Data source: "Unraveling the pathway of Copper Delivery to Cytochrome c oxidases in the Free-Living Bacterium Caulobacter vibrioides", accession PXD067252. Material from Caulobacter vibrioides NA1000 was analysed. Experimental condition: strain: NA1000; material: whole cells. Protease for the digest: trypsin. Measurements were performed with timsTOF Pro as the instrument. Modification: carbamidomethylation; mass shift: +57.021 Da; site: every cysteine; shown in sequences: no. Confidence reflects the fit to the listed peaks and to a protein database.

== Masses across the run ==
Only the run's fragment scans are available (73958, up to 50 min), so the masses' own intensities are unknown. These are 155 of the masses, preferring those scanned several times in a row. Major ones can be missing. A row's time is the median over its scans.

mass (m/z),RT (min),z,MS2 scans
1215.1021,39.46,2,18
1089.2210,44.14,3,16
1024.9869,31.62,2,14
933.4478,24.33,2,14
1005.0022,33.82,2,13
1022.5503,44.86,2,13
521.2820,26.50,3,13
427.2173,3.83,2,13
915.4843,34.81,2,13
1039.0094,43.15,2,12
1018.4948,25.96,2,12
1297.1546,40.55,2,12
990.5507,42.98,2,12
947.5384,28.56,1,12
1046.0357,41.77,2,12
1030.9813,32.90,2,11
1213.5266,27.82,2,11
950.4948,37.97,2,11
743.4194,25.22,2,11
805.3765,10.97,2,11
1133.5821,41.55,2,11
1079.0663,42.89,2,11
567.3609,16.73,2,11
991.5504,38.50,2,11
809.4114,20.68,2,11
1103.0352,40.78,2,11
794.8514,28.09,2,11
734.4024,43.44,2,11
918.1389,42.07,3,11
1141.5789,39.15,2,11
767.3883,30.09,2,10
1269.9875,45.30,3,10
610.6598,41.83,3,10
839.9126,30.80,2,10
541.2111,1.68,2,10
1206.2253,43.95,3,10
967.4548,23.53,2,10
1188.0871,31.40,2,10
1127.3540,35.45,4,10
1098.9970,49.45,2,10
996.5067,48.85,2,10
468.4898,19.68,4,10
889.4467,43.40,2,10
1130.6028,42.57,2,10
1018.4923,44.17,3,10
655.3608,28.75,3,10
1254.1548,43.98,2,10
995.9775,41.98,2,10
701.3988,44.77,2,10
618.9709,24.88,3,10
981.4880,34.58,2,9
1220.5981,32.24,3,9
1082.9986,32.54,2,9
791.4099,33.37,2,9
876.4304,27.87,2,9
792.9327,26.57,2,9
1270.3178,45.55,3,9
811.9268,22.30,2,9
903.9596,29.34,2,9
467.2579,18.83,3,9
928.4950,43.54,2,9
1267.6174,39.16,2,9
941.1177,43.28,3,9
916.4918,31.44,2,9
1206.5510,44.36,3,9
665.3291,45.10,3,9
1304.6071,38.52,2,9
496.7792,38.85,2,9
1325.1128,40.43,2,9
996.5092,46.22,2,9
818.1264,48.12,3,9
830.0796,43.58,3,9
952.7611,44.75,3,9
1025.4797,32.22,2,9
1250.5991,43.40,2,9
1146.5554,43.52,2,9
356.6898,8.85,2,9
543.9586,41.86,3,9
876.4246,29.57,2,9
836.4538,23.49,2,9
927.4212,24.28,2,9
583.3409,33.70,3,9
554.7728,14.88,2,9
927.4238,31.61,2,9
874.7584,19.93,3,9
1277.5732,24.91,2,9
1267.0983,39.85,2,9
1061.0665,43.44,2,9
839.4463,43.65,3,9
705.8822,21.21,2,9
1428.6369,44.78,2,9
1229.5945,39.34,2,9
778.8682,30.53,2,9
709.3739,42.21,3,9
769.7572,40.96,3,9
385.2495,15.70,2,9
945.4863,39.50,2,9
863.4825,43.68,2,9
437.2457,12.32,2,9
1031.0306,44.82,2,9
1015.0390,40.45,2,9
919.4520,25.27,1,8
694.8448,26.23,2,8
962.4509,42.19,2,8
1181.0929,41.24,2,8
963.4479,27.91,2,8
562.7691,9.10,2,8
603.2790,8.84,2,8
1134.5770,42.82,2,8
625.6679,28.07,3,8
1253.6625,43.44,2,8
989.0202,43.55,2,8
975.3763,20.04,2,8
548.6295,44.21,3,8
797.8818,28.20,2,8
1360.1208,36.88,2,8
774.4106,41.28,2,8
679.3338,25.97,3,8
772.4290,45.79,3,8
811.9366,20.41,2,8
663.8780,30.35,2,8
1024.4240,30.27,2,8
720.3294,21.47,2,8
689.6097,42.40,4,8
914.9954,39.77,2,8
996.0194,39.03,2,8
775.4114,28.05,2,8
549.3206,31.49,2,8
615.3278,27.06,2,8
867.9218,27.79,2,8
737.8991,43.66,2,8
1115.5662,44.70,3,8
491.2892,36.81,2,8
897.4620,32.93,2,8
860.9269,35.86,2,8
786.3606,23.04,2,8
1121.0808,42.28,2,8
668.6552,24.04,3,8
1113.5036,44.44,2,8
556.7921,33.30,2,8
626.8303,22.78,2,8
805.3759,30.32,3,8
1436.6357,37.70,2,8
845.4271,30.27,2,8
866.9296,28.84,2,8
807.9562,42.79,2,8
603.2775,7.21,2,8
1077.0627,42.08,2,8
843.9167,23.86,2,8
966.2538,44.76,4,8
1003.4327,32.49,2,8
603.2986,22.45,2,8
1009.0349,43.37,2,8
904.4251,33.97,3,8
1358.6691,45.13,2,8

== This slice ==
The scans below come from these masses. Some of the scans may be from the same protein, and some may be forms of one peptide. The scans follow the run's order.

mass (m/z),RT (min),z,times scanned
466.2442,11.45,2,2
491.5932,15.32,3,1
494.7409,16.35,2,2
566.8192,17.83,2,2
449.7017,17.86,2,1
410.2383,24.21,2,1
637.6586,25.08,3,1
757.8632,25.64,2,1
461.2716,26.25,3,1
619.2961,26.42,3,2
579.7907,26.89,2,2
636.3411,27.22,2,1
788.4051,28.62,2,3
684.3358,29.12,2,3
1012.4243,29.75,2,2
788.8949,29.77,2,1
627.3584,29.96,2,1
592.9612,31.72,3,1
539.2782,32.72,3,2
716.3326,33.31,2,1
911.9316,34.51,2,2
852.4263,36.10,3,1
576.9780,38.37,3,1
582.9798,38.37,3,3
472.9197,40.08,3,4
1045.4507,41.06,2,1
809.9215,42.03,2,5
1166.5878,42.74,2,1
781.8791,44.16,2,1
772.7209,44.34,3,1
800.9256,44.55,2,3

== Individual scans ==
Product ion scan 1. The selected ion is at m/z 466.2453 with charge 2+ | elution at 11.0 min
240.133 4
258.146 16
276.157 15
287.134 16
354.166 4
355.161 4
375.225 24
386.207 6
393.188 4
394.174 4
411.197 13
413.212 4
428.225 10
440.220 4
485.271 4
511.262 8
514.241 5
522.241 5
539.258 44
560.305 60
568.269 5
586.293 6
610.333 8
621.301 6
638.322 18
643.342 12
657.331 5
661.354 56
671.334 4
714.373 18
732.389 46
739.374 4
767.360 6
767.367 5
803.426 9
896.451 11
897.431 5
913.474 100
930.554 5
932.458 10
Assignment: QAATGQVEK (99%)
Peak identities: 276.157: y2, 375.225: y3, 560.305: y5, 661.354: y6, 732.389: y7, 803.426: y8, 258.146: y2-H2O, 485.271: y4-H2O, 643.342: y6-H2O, 714.373: y7-H2O, 355.161: b4-NH3, 411.197: b5-H2O, 539.258: b6-H2O, 638.322: b7-H2O, 767.367: b8-H2O, 287.134: int(TGQ), 386.207: int(TGQV)

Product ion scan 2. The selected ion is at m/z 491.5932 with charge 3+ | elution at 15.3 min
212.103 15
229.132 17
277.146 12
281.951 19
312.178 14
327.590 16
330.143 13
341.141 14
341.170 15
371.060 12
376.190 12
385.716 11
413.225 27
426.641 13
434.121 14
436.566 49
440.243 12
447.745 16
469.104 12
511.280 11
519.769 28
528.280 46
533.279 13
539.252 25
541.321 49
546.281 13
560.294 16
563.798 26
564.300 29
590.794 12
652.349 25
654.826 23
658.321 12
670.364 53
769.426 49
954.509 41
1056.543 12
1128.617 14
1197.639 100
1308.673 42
Assignment: FQAATGQVEKTHR (99%)
Peak identities: 312.178: y2, 413.225: y3, 541.321: y4, 670.364: y5, 769.426: y6, 954.509: y8, 528.280: y9(2+), 563.798: y10(2+), 1197.639: y11, 652.349: y5-H2O, 440.243: y7-H2O(2+), 519.769: y9-NH3(2+), 1308.673: y12-NH3, 654.826: y12-NH3(2+), 330.143: b3-NH3, 564.300: y10(2+)+i

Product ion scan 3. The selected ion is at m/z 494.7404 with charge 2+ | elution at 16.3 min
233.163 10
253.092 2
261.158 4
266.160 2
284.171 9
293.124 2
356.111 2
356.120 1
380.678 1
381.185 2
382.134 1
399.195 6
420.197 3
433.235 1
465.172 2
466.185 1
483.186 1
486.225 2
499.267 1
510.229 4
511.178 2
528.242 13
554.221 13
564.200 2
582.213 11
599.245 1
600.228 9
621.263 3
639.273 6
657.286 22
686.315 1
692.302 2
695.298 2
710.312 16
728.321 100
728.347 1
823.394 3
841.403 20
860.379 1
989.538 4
Assignment: FLAEEDHK (99%)
Peak identities: 284.171: y2, 399.195: y3, 528.242: y4, 657.286: y5, 728.321: y6, 841.403: y7, 261.158: b2, 266.160: y2-H2O, 381.185: y3-H2O, 510.229: y4-H2O, 639.273: y5-H2O, 710.312: y6-H2O, 823.394: y7-H2O, 233.163: a2, 486.225: p-NH3(2+), 253.092: int(DH), 382.134: int(EDH), 511.178: int(EEDH)

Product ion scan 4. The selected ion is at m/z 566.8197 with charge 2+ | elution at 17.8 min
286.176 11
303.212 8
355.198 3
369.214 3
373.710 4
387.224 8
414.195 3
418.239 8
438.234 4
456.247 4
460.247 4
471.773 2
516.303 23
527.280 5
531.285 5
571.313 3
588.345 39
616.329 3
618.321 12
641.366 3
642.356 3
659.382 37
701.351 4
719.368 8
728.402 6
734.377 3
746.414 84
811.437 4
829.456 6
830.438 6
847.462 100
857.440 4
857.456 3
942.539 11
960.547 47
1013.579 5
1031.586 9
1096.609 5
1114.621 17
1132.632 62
Assignment: TALTSAAVDRK (99%)
Peak identities: 303.212: y2, 418.239: y3, 588.345: y5, 659.382: y6, 746.414: y7, 373.710: y7(2+), 847.462: y8, 960.547: y9, 1031.586: y10, 286.176: b3, 387.224: b4, 616.329: b7, 571.313: y5-NH3, 641.366: y6-H2O, 642.356: y6-NH3, 728.402: y7-H2O, 829.456: y8-H2O, 942.539: y9-H2O, 471.773: y9-H2O(2+), 1013.579: y10-H2O, 369.214: b4-H2O, 456.247: b5-H2O, 527.280: b6-H2O, 1132.632: p

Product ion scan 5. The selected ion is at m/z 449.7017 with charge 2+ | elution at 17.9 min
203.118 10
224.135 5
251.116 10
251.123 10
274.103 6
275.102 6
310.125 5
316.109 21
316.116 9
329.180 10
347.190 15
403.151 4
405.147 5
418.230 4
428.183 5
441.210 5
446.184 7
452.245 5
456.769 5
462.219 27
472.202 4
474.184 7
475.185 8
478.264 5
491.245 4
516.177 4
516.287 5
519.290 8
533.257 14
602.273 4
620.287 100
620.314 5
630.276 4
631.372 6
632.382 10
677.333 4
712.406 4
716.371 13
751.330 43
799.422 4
Assignment: FAGWM(ox)DR (65%); or anything else (35%)
Peak identities: 751.330: y6, 462.219: b4

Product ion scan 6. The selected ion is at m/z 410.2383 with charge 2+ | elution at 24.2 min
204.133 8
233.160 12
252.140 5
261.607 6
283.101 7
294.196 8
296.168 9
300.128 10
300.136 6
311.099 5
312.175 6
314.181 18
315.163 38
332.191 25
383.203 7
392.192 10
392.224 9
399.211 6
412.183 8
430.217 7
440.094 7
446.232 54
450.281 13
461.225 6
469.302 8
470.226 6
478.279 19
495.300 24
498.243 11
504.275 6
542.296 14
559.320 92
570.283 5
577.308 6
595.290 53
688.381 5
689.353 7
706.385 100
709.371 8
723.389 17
Assignment: IFLNQGK (99%)
Peak identities: 204.133: y2, 332.191: y3, 446.232: y4, 559.320: y5, 706.385: y6, 314.181: y3-H2O, 315.163: y3-NH3, 542.296: y5-NH3, 689.353: y6-NH3, 300.128: int(NQG)

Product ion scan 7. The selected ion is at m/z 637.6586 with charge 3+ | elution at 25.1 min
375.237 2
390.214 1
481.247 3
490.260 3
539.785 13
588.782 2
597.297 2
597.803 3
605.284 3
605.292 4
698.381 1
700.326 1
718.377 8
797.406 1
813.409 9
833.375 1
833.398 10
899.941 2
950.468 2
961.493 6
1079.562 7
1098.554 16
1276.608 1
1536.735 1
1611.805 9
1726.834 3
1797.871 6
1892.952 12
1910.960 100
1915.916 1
Assignment: LADLREDHKDLDDSIR (99%)
Peak identities: 375.237: y3, 490.260: y4, 605.292: y5, 718.377: y6, 833.398: y7, 961.493: y8, 481.247: y8(2+), 1098.554: y9, 1611.805: y13, 1726.834: y14, 1797.871: y15, 698.381: b6, 813.409: b7, 950.468: b8, 539.785: b9(2+), 597.297: b10(2+), 1536.735: b13, 797.406: y13-H2O(2+), 588.782: b10-NH3(2+), 1910.960: p, 597.803: b10(2+)+i

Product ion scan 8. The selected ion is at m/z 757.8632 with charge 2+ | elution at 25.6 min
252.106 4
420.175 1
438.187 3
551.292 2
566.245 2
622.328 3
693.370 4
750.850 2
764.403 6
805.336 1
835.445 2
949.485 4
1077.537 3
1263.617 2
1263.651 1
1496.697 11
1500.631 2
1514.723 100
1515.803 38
Assignment: HNWQNAAAAYAAAR (99%)
Peak identities: 551.292: y5, 622.328: y6, 693.370: y7, 764.403: y8, 835.445: y9, 949.485: y10, 1077.537: y11, 1263.617: y12, 252.106: b2, 438.187: b3, 566.245: b4, 420.175: b3-H2O, 805.336: b7-NH3, 1514.723: p

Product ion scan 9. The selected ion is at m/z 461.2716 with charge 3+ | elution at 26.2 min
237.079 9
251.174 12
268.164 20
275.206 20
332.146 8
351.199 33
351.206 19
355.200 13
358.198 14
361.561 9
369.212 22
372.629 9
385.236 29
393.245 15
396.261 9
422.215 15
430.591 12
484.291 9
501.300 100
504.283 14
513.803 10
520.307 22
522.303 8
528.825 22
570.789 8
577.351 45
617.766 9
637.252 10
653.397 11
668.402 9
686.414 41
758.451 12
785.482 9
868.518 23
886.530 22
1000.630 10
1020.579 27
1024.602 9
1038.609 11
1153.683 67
Assignment: DLPGLTVGKPEKK (99%)
Peak identities: 275.206: y2, 501.300: y4, 686.414: y6, 785.482: y7, 393.245: y7(2+), 886.530: y8, 528.825: y10(2+), 1153.683: y11, 577.351: y11(2+), 385.236: y11(3+), 668.402: y6-H2O, 868.518: y8-H2O, 520.307: y10-NH3(2+), 268.164: int(LPG), 369.212: int(PGLT)

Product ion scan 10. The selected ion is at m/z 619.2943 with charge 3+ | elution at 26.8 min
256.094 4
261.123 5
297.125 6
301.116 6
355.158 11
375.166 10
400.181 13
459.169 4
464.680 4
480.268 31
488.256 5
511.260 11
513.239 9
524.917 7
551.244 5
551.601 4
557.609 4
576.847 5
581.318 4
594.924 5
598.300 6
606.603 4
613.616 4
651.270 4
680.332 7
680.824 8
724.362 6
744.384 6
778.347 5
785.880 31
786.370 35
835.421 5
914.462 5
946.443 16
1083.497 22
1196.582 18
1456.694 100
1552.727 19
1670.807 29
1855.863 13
Assignment: N(deam)AVNPYLHSDYTPAHR (50%); or NAVN(deam)PYLHSDYTPAHR (45%)
Same sequence; the site is what is uncertain.
Peak identities, assuming the first: 480.268: y4, 581.318: y5, 744.384: y6, 946.443: y8, 1083.497: y9, 1196.582: y10, 680.332: y11(2+), 1456.694: y12, 785.880: y13(2+), 835.421: y14(2+), 400.181: b4, 1552.727: y13-H2O, 613.616: p-NH3(3+), 261.123: int(PY), 375.166: int(NPY), 488.256: int(NPYL), 598.300: int(PYLHS)

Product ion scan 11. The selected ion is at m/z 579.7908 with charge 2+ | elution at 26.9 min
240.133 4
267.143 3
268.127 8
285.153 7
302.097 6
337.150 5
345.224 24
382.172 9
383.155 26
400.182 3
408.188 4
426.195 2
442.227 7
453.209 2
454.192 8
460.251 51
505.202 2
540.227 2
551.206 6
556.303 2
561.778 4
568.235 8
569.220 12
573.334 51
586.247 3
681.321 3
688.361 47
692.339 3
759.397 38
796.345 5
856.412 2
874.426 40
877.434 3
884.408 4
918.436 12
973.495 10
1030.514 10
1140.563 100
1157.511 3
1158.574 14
Assignment: unassigned

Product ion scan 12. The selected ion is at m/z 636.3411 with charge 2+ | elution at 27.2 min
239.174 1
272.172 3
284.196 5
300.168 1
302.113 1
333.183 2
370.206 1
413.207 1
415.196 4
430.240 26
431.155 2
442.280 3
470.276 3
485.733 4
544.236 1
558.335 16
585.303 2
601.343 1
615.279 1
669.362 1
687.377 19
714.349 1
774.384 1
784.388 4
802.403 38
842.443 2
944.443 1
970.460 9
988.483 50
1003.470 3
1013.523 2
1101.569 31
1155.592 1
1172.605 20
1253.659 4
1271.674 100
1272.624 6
Assignment: VALWDEKPASR (99%)
Peak identities: 430.240: y4, 558.335: y5, 687.377: y6, 802.403: y7, 988.483: y8, 1101.569: y9, 1172.605: y10, 284.196: b3, 470.276: b4, 585.303: b5, 714.349: b6, 842.443: b7, 669.362: y6-H2O, 784.388: y7-H2O, 442.280: a4, 1271.674: p, 300.168: int(LW), 302.113: int(WD), 415.196: int(LWD), 431.155: int(WDE), 544.236: int(LWDE)

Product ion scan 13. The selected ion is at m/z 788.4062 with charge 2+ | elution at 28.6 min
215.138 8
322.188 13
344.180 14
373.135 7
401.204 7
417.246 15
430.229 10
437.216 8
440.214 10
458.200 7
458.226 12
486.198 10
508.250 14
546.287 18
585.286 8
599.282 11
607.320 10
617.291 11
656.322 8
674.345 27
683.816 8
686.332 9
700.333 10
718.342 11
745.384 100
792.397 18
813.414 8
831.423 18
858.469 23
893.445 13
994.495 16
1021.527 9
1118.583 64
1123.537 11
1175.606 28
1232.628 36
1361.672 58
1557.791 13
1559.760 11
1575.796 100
Assignment: TLEGGPYIAQEAQAK (99%)
Peak identities: 417.246: y4, 546.287: y5, 674.345: y6, 745.384: y7, 858.469: y8, 1021.527: y9, 1118.583: y10, 1175.606: y11, 1232.628: y12, 1361.672: y13, 215.138: b2, 344.180: b3, 401.204: b4, 458.226: b5, 718.342: b7, 831.423: b8, 440.214: b5-H2O, 700.333: b7-H2O, 813.414: b8-H2O, 430.229: a5, 1575.796: p

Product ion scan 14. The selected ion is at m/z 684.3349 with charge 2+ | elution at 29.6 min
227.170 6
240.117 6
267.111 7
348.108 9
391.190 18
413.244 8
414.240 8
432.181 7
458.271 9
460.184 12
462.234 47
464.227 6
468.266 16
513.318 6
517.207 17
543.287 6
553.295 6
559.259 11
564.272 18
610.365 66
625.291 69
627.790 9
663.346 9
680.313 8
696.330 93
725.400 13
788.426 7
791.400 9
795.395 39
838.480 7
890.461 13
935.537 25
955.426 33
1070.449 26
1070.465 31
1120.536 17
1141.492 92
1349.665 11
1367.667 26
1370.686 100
Assignment: LIADCVAYASER (99%)
Peak identities: 391.190: y3, 462.234: y4, 625.291: y5, 696.330: y6, 795.395: y7, 955.426: y8, 1070.465: y9, 1141.492: y10, 627.790: y11(2+), 413.244: b4, 1367.667: p, 460.184: int(IADC)

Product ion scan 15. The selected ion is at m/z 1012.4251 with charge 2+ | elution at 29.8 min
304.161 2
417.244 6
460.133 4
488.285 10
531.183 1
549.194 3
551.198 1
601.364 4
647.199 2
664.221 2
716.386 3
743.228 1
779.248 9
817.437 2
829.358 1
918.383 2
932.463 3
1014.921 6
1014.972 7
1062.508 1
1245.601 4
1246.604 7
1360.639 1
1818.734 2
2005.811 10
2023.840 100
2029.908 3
Assignment: TSMNDDDPSEDTDIAIER (99%)
Peak identities: 304.161: y2, 417.244: y3, 488.285: y4, 601.364: y5, 716.386: y6, 817.437: y7, 932.463: y8, 1245.601: y11, 918.383: y16(2+), 549.194: b5, 664.221: b6, 779.248: b7, 1818.734: y16-NH3, 531.183: b5-H2O, 647.199: b6-NH3, 2023.840: p

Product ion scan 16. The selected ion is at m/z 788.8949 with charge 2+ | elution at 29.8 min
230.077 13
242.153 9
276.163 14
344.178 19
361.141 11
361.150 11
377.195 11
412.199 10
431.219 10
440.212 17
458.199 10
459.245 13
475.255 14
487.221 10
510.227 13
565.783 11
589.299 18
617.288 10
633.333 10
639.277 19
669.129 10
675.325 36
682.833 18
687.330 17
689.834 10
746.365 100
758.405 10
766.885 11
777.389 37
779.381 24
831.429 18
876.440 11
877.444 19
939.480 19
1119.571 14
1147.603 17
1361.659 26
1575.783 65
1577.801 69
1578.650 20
Assignment: TLEGGPYIAQ(deam)EAQAK (30%); or TLEGGPYIAQEAQ(deam)AK (25%); or anything else (45%)
Same sequence; the site is what is uncertain.
Peak identities, assuming the first: 675.325: y6, 746.365: y7, 1119.571: y10, 344.178: b3, 831.429: b8, 440.212: b5-H2O

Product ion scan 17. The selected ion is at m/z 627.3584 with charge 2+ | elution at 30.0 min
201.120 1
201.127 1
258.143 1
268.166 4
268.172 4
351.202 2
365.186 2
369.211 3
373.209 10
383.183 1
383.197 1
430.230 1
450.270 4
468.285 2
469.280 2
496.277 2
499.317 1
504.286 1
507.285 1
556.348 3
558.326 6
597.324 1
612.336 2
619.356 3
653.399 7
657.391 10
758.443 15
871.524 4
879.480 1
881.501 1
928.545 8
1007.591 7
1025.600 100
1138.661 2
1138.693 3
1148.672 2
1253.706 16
Compared with scan 9, the neutral mass is about 128.09 Da lighter. Shifted by that mass: scan 9's y4 to 373.209 (y3 here), y6 to 558.326 (y5 here), y7 to 657.391 (y6 here), y8 to 758.443 (y7 here), y11 to 1025.600 (y10 here).
Assignment: DLPGLTVGKPEK (99%)
Peak identities: 373.209: y3, 558.326: y5, 657.391: y6, 758.443: y7, 871.524: y8, 928.545: y9, 1025.600: y10, 1138.693: y11, 383.197: b4, 496.277: b5, 597.324: b6, 881.501: b9, 258.143: y2-H2O, 1007.591: y10-H2O, 365.186: b4-H2O, 201.120: a2, 468.285: a5, 1253.706: p, 268.166: int(LPG), 369.211: int(PGLT)

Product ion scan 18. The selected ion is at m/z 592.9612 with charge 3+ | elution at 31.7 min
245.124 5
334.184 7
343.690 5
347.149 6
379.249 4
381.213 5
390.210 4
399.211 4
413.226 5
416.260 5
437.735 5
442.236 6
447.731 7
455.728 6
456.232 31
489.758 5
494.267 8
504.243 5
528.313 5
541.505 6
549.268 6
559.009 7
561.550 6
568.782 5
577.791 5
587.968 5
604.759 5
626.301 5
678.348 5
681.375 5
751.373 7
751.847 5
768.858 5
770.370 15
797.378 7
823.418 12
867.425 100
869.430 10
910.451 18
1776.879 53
Assignment: IKHMQGGASPFEAFEK (90%)
Peak identities: 494.267: y4, 770.370: y6, 867.425: y7, 379.249: b3, 823.418: b8, 910.451: b9, 455.728: b9(2+), 577.791: b11(2+), 751.373: b14(2+), 504.243: y9-H2O(2+), 678.348: b6-NH3, 568.782: b11-H2O(2+), 1776.879: p

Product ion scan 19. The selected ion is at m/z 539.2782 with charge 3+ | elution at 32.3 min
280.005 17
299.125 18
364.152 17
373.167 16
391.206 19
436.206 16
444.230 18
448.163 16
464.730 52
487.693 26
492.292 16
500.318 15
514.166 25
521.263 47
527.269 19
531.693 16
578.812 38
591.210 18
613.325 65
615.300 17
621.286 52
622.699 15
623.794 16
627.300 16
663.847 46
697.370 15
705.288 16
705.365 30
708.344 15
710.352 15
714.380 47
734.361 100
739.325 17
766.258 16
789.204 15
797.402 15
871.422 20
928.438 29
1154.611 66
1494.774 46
Assignment: STTTALIGHLCASAGR (99%)
Peak identities: 621.286: y6, 734.361: y7, 871.422: y8, 436.206: y8(2+), 928.438: y9, 464.730: y9(2+), 521.263: y10(2+), 1154.611: y11, 613.325: y12(2+), 663.847: y13(2+), 714.380: y14(2+), 705.365: y14-H2O(2+), 373.167: b4-H2O

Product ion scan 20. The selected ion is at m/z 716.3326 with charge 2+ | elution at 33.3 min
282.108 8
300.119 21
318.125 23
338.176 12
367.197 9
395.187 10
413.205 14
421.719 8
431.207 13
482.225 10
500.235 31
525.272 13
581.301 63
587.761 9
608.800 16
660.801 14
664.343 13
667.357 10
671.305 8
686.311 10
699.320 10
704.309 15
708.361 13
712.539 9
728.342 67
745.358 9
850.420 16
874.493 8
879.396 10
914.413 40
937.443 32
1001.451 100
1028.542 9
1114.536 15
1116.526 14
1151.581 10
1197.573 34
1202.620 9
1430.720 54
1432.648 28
Assignment: ESTLSWM(ox)GSVYR (99%)
Peak identities: 338.176: y2, 581.301: y5, 728.342: y6, 914.413: y7, 1001.451: y8, 1114.536: y9, 318.125: b3, 431.207: b4, 704.309: b6, 850.420: y7-CH4SO, 937.443: y8-CH4SO, 1151.581: y10-CH4SO, 1197.573: y10-H2O, 300.119: b3-H2O, 413.205: b4-H2O, 500.235: b5-H2O, 686.311: b6-H2O

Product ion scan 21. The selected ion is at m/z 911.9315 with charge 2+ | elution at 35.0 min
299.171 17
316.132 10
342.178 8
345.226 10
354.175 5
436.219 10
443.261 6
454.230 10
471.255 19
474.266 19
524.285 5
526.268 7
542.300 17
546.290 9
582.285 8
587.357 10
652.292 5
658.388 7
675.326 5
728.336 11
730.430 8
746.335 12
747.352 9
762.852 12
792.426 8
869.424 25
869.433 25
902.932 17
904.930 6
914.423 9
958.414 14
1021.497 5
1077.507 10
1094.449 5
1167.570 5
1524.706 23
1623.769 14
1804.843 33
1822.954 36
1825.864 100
Assignment: QAVTAAGM(ox)GCMAALEAVR (99%)
Peak identities: 345.226: y3, 474.266: y4, 587.357: y5, 658.388: y6, 1077.507: y10, 1524.706: y15, 762.852: y15(2+), 1623.769: y16, 299.171: b3, 471.255: b5, 542.300: b6, 746.335: b8, 1094.449: b11, 454.230: b5-NH3, 524.285: b6-H2O, 582.285: b7-NH3, 728.336: b8-H2O, 443.261: a5, 902.932: p-H2O(2+)

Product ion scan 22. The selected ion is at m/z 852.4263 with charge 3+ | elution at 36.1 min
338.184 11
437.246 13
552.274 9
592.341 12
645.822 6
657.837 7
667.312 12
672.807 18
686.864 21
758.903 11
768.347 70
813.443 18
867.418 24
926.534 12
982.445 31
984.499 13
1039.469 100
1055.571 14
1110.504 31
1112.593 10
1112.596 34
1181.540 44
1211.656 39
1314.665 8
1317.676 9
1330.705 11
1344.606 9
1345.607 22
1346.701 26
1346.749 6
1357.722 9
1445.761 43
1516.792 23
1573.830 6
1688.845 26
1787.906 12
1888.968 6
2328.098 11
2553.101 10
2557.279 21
Assignment: VKPGTASTAIEGVYAAGDVTDDVYR (99%)
Peak identities: 338.184: y2, 437.246: y3, 552.274: y4, 667.312: y5, 768.347: y6, 867.418: y7, 982.445: y8, 1039.469: y9, 1110.504: y10, 1181.540: y11, 1344.606: y12, 672.807: y12(2+), 2328.098: y23, 813.443: b9, 926.534: b10, 1055.571: b11, 1112.596: b12, 1211.656: b13, 1445.761: b15, 1516.792: b16, 758.903: b16(2+), 1573.830: b17, 1688.845: b18, 1787.906: b19, 1888.968: b20

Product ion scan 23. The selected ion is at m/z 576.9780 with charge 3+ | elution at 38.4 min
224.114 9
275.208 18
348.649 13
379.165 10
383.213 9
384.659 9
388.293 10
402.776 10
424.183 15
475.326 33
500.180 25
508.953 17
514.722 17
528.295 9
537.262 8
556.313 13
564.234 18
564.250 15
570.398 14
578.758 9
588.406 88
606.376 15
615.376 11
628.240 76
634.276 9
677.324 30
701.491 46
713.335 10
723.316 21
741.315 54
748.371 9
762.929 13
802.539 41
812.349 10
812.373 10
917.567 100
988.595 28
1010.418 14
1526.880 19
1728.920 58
Assignment: GM(ox)T(-h2o)PDQLADTLISLKK (60%); or GM(ox)TPD(-h2o)QLADTLISLKK (25%)
Same sequence; the site is what is uncertain.
Peak identities, assuming the first: 275.208: y2, 388.293: y3, 475.326: y4, 588.406: y5, 701.491: y6, 802.539: y7, 917.567: y8, 988.595: y9, 615.376: y11(2+), 762.929: y14(2+), 500.180: b5, 628.240: b6, 741.315: b7, 812.349: b8, 570.398: y5-H2O, 606.376: y11-H2O(2+), 677.324: b7-CH4SO, 723.316: b7-H2O, 1010.418: b10-H2O, 1728.920: p, 424.183: int(T(-h2o)PDQ)

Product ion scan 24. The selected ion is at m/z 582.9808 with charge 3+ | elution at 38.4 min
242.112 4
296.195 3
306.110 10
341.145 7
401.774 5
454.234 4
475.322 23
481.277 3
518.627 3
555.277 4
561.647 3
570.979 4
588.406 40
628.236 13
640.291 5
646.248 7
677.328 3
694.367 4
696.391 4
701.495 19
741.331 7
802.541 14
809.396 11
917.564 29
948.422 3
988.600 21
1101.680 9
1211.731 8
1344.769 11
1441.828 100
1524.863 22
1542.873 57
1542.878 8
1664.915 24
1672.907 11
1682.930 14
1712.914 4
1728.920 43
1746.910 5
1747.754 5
Assignment: GM(ox)TPDQLADTLISLKK (99%)
Peak identities: 475.322: y4, 588.406: y5, 701.495: y6, 802.541: y7, 401.774: y7(2+), 917.564: y8, 988.600: y9, 1101.680: y10, 1344.769: y12, 1441.828: y13, 481.277: y13(3+), 1542.873: y14, 306.110: b3, 646.248: b6, 1211.731: y11-H2O, 1524.863: y14-H2O, 1672.907: y15-NH3, 242.112: b3-CH4SO, 628.236: b6-H2O, 741.331: b7-H2O, 561.647: p-CH4SO(3+), 341.145: int(PDQ), 640.291: int(PDQLAD)

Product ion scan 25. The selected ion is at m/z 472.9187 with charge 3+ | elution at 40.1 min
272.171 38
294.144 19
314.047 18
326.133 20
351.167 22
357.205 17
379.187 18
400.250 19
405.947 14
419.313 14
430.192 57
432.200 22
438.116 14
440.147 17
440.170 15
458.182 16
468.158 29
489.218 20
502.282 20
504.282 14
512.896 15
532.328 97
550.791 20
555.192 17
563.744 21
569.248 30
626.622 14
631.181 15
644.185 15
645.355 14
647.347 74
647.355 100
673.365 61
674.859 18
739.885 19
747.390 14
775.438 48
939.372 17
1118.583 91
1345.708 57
Assignment: AGGIDDLKDLFPR (99%)
Peak identities: 272.171: y2, 532.328: y4, 647.355: y5, 775.438: y6, 502.282: y8(2+), 1118.583: y9, 1345.708: y12, 673.365: y12(2+), 550.791: y9-H2O(2+), 504.282: int(KDLF)

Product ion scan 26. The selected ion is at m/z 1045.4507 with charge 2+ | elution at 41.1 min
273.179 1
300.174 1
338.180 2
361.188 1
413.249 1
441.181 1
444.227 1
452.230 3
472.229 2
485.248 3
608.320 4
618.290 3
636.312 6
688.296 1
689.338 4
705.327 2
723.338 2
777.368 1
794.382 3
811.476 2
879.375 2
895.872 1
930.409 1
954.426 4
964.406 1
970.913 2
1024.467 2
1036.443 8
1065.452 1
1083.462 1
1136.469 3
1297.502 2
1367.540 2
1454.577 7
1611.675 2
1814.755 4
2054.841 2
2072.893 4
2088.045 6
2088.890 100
Assignment: FQGFGVSACATCDGFFYR (99%)
Peak identities: 338.180: y2, 485.248: y3, 689.338: y5, 964.406: y7, 1065.452: y8, 1136.469: y9, 1367.540: y11, 1454.577: y12, 879.375: y15(2+), 1814.755: y16, 636.312: b6, 723.338: b7, 794.382: b8, 954.426: b9, 705.327: b7-H2O, 777.368: b8-NH3, 608.320: a6, 1036.443: p-H2O(2+), 361.188: int(GFGV)

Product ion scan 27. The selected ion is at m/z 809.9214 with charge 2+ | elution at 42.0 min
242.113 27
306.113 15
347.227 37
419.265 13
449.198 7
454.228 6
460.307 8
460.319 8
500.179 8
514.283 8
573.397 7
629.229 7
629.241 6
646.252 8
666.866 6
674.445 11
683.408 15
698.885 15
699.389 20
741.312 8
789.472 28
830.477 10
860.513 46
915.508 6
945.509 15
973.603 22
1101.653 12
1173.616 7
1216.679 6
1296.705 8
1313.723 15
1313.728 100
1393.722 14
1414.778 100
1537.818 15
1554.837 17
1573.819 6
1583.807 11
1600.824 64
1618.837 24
Against scan 24, this peptide measures about 128.09 Da lighter. Recurring here: that scan's b3 and b6. Moved by the same mass: that scan's y4 to 347.227 (y3 here), y5 to 460.307 (y4 here), y6 to 573.397 (y5 here), y7 to 674.445 (y6 here), y8 to 789.472 (y7 here).
Assignment: GM(ox)TPDQLADTLISLK (99%)
Peak identities: 347.227: y3, 460.307: y4, 573.397: y5, 674.445: y6, 789.472: y7, 860.513: y8, 973.603: y9, 1101.653: y10, 1216.679: y11, 1313.728: y12, 1414.778: y13, 306.113: b3, 646.252: b6, 1296.705: y12-NH3, 698.885: y13-H2O(2+), 699.389: y13-NH3(2+), 242.113: b3-CH4SO, 500.179: b5-H2O, 629.229: b6-NH3, 741.312: b7-H2O, 1618.837: p, 454.228: int(PDQL)

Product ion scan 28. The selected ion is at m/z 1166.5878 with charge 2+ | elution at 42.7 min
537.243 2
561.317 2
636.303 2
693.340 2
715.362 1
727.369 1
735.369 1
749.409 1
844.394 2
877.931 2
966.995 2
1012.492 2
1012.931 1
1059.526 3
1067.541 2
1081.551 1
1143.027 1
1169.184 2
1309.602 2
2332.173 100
Assignment: AQAEHVGTEFVSDIVTSVDLSK (90%)
Peak identities: 561.317: y5, 749.409: y7, 966.995: y18(2+), 537.243: b5, 636.303: b6, 693.340: b7, 877.931: b17-NH3(2+), 2332.173: p

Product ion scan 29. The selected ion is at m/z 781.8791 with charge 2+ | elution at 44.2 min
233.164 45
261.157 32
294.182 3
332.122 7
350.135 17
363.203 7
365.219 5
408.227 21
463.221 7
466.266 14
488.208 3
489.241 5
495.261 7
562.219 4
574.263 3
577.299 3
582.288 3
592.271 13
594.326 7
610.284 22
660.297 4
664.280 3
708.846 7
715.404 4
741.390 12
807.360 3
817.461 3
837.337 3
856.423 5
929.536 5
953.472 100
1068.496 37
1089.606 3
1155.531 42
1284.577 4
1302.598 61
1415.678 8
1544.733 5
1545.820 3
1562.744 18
Assignment: FLFSDPDFQTAFK (99%)
Peak identities: 294.182: y2, 365.219: y3, 466.266: y4, 594.326: y5, 741.390: y6, 856.423: y7, 953.472: y8, 1068.496: y9, 1155.531: y10, 1302.598: y11, 1415.678: y12, 261.157: b2, 408.227: b3, 495.261: b4, 610.284: b5, 577.299: y5-NH3, 1284.577: y11-H2O, 592.271: b5-H2O, 233.164: a2, 582.288: a5, 1562.744: p, 332.122: int(FSD-H2O), 350.135: int(FSD), 463.221: int(LFSD), 660.297: int(PDFQTA)

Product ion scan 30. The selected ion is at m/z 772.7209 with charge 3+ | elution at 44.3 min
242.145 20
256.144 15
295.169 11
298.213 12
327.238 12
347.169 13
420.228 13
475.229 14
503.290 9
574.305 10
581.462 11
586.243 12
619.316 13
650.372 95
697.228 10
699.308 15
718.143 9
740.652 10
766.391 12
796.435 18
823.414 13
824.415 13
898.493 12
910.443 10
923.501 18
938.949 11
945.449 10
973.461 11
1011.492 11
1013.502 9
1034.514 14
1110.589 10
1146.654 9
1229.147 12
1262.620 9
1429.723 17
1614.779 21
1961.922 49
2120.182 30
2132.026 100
Assignment: AIGISMQDAVDGLM(ox)TFPGLAHR (80%); or AIGISM(ox)QDAVDGLMTFPGLAHR (10%)
Same sequence; the site is what is uncertain.
Peak identities, assuming the first: 650.372: y6, 898.493: y8, 1429.723: y13, 1961.922: y18, 2132.026: y20
Looks chimeric with: AILDAGPWVDGNVTSGFQAAMAK (3+), giving 298.213: b3, 420.228: y4, 766.391: y7, 823.414: y8, 910.443: y9, 923.501: b9, 1011.492: y10

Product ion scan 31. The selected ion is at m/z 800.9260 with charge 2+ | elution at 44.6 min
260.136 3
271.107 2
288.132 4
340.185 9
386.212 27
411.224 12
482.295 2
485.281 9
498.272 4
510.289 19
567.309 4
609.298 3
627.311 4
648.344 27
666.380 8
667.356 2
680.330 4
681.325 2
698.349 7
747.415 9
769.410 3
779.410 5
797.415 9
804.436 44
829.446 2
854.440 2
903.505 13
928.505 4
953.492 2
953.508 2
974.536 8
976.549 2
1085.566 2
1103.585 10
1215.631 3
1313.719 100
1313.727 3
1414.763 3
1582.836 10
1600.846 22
Assignment: WTPLEAVGVYVPGGR (99%)
Peak identities: 386.212: y4, 485.281: y5, 648.344: y6, 747.415: y7, 804.436: y8, 903.505: y9, 974.536: y10, 1103.585: y11, 1313.719: y13, 1414.763: y14, 288.132: b2, 498.272: b4, 627.311: b5, 698.349: b6, 797.415: b7, 854.440: b8, 953.508: b9, 1215.631: b11, 1085.566: y11-H2O, 609.298: b5-H2O, 680.330: b6-H2O, 779.410: b7-H2O, 260.136: a2, 1600.846: p, 340.185: int(PLE), 411.224: int(PLEA), 510.289: int(PLEAV), 567.309: int(PLEAVG)

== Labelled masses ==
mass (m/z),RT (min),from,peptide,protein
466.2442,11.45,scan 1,QAATGQVEK,rpmC
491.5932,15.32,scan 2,FQAATGQVEKTHR,rpmC
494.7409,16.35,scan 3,FLAEEDHK,Thioredoxin reductase (A0A0H3CAF0)
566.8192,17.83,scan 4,TALTSAAVDRK,sppA
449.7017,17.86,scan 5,FAGWM(ox)DR (uncertain),"sppA, if the peptide is right"
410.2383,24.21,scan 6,IFLNQGK,murD
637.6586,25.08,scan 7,LADLREDHKDLDDSIR,Conserved coiled-coil domain protein (A0A0H3CBH5)
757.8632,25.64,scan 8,HNWQNAAAAYAAAR,murD
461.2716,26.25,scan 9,DLPGLTVGKPEKK,"Acyl-CoA dehydrogenase, short-chain specific (A0A0H3C4N6)"
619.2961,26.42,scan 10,N(deam)AVNPYLHSDYTPAHR (site uncertain),sppA
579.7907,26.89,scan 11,unlabelled,-
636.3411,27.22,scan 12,VALWDEKPASR,murD
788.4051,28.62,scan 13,TLEGGPYIAQEAQAK,sppA
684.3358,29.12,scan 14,LIADCVAYASER,"Acyl-CoA dehydrogenase, short-chain specific (A0A0H3C4N6)"
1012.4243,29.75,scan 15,TSMNDDDPSEDTDIAIER,Conserved coiled-coil domain protein (A0A0H3CBH5)
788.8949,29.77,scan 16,TLEGGPYIAQ(deam)EAQAK (only a guess),"sppA, if the peptide is right"
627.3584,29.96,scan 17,DLPGLTVGKPEK,"Acyl-CoA dehydrogenase, short-chain specific (A0A0H3C4N6)"
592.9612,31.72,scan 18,IKHMQGGASPFEAFEK,sppA
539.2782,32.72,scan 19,STTTALIGHLCASAGR,murD
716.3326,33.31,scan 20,ESTLSWM(ox)GSVYR,sppA
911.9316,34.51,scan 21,QAVTAAGM(ox)GCMAALEAVR,Thioredoxin reductase (A0A0H3CAF0)
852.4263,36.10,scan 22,VKPGTASTAIEGVYAAGDVTDDVYR,Thioredoxin reductase (A0A0H3CAF0)
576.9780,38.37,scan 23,GM(ox)T(-h2o)PDQLADTLISLKK (site uncertain),rpmC
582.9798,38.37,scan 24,GM(ox)TPDQLADTLISLKK,rpmC
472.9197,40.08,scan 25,AGGIDDLKDLFPR,murD
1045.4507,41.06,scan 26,FQGFGVSACATCDGFFYR,Thioredoxin reductase (A0A0H3CAF0)
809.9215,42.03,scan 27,GM(ox)TPDQLADTLISLK,rpmC
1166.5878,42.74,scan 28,AQAEHVGTEFVSDIVTSVDLSK,Thioredoxin reductase (A0A0H3CAF0)
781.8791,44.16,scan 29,FLFSDPDFQTAFK,hisD
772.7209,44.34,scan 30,AIGISMQDAVDGLM(ox)TFPGLAHR (site uncertain),murD
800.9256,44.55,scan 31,WTPLEAVGVYVPGGR,hisD

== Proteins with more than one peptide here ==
- Scans 1, 2, 23, 24 and 27: 4 peptides of Large ribosomal subunit protein uL29 (rpmC, B8H4E2). These scans cover residues 8-23 and 30-42 of its 63 residues.
- Scans 3, 21, 22, 26 and 28: 5 peptides of Thioredoxin reductase (CCNA_02964, A0A0H3CAF0). These scans cover residues 73-94, 131-148 and 268-318 of its 335 residues.
- Scans 4, 10, 13, 18 and 20: 5 peptides of Signal peptide peptidase A (sppA, A0A0H3C8B4). These scans cover residues 190-228, 237-251 and 527-542 of its 594 residues. Scans 5 and 16 may belong here too.
- Scans 6, 8, 12, 19, 25 and 30: 6 peptides of UDP-N-acetylmuramoylalanine--D-glutamate ligase (murD, B8H096). These scans cover residues 35-45, 128-143, 213-219, 291-326 and 370-382 of its 471 residues.
- Scans 7 and 15: 2 peptides of Conserved coiled-coil domain protein (CCNA_03397, A0A0H3CBH5). These scans cover residues 2-19 and 21-36 of its 76 residues.
- Scans 9, 14 and 17: 3 peptides of Acyl-CoA dehydrogenase, short-chain specific (CCNA_00436, A0A0H3C4N6). These scans cover residues 189-201 and 257-268 of its 382 residues.
- Scans 29 and 31: 2 peptides of Histidinol dehydrogenase (hisD, Q9A5V1). These scans cover residues 4-16 and 120-134 of its 428 residues.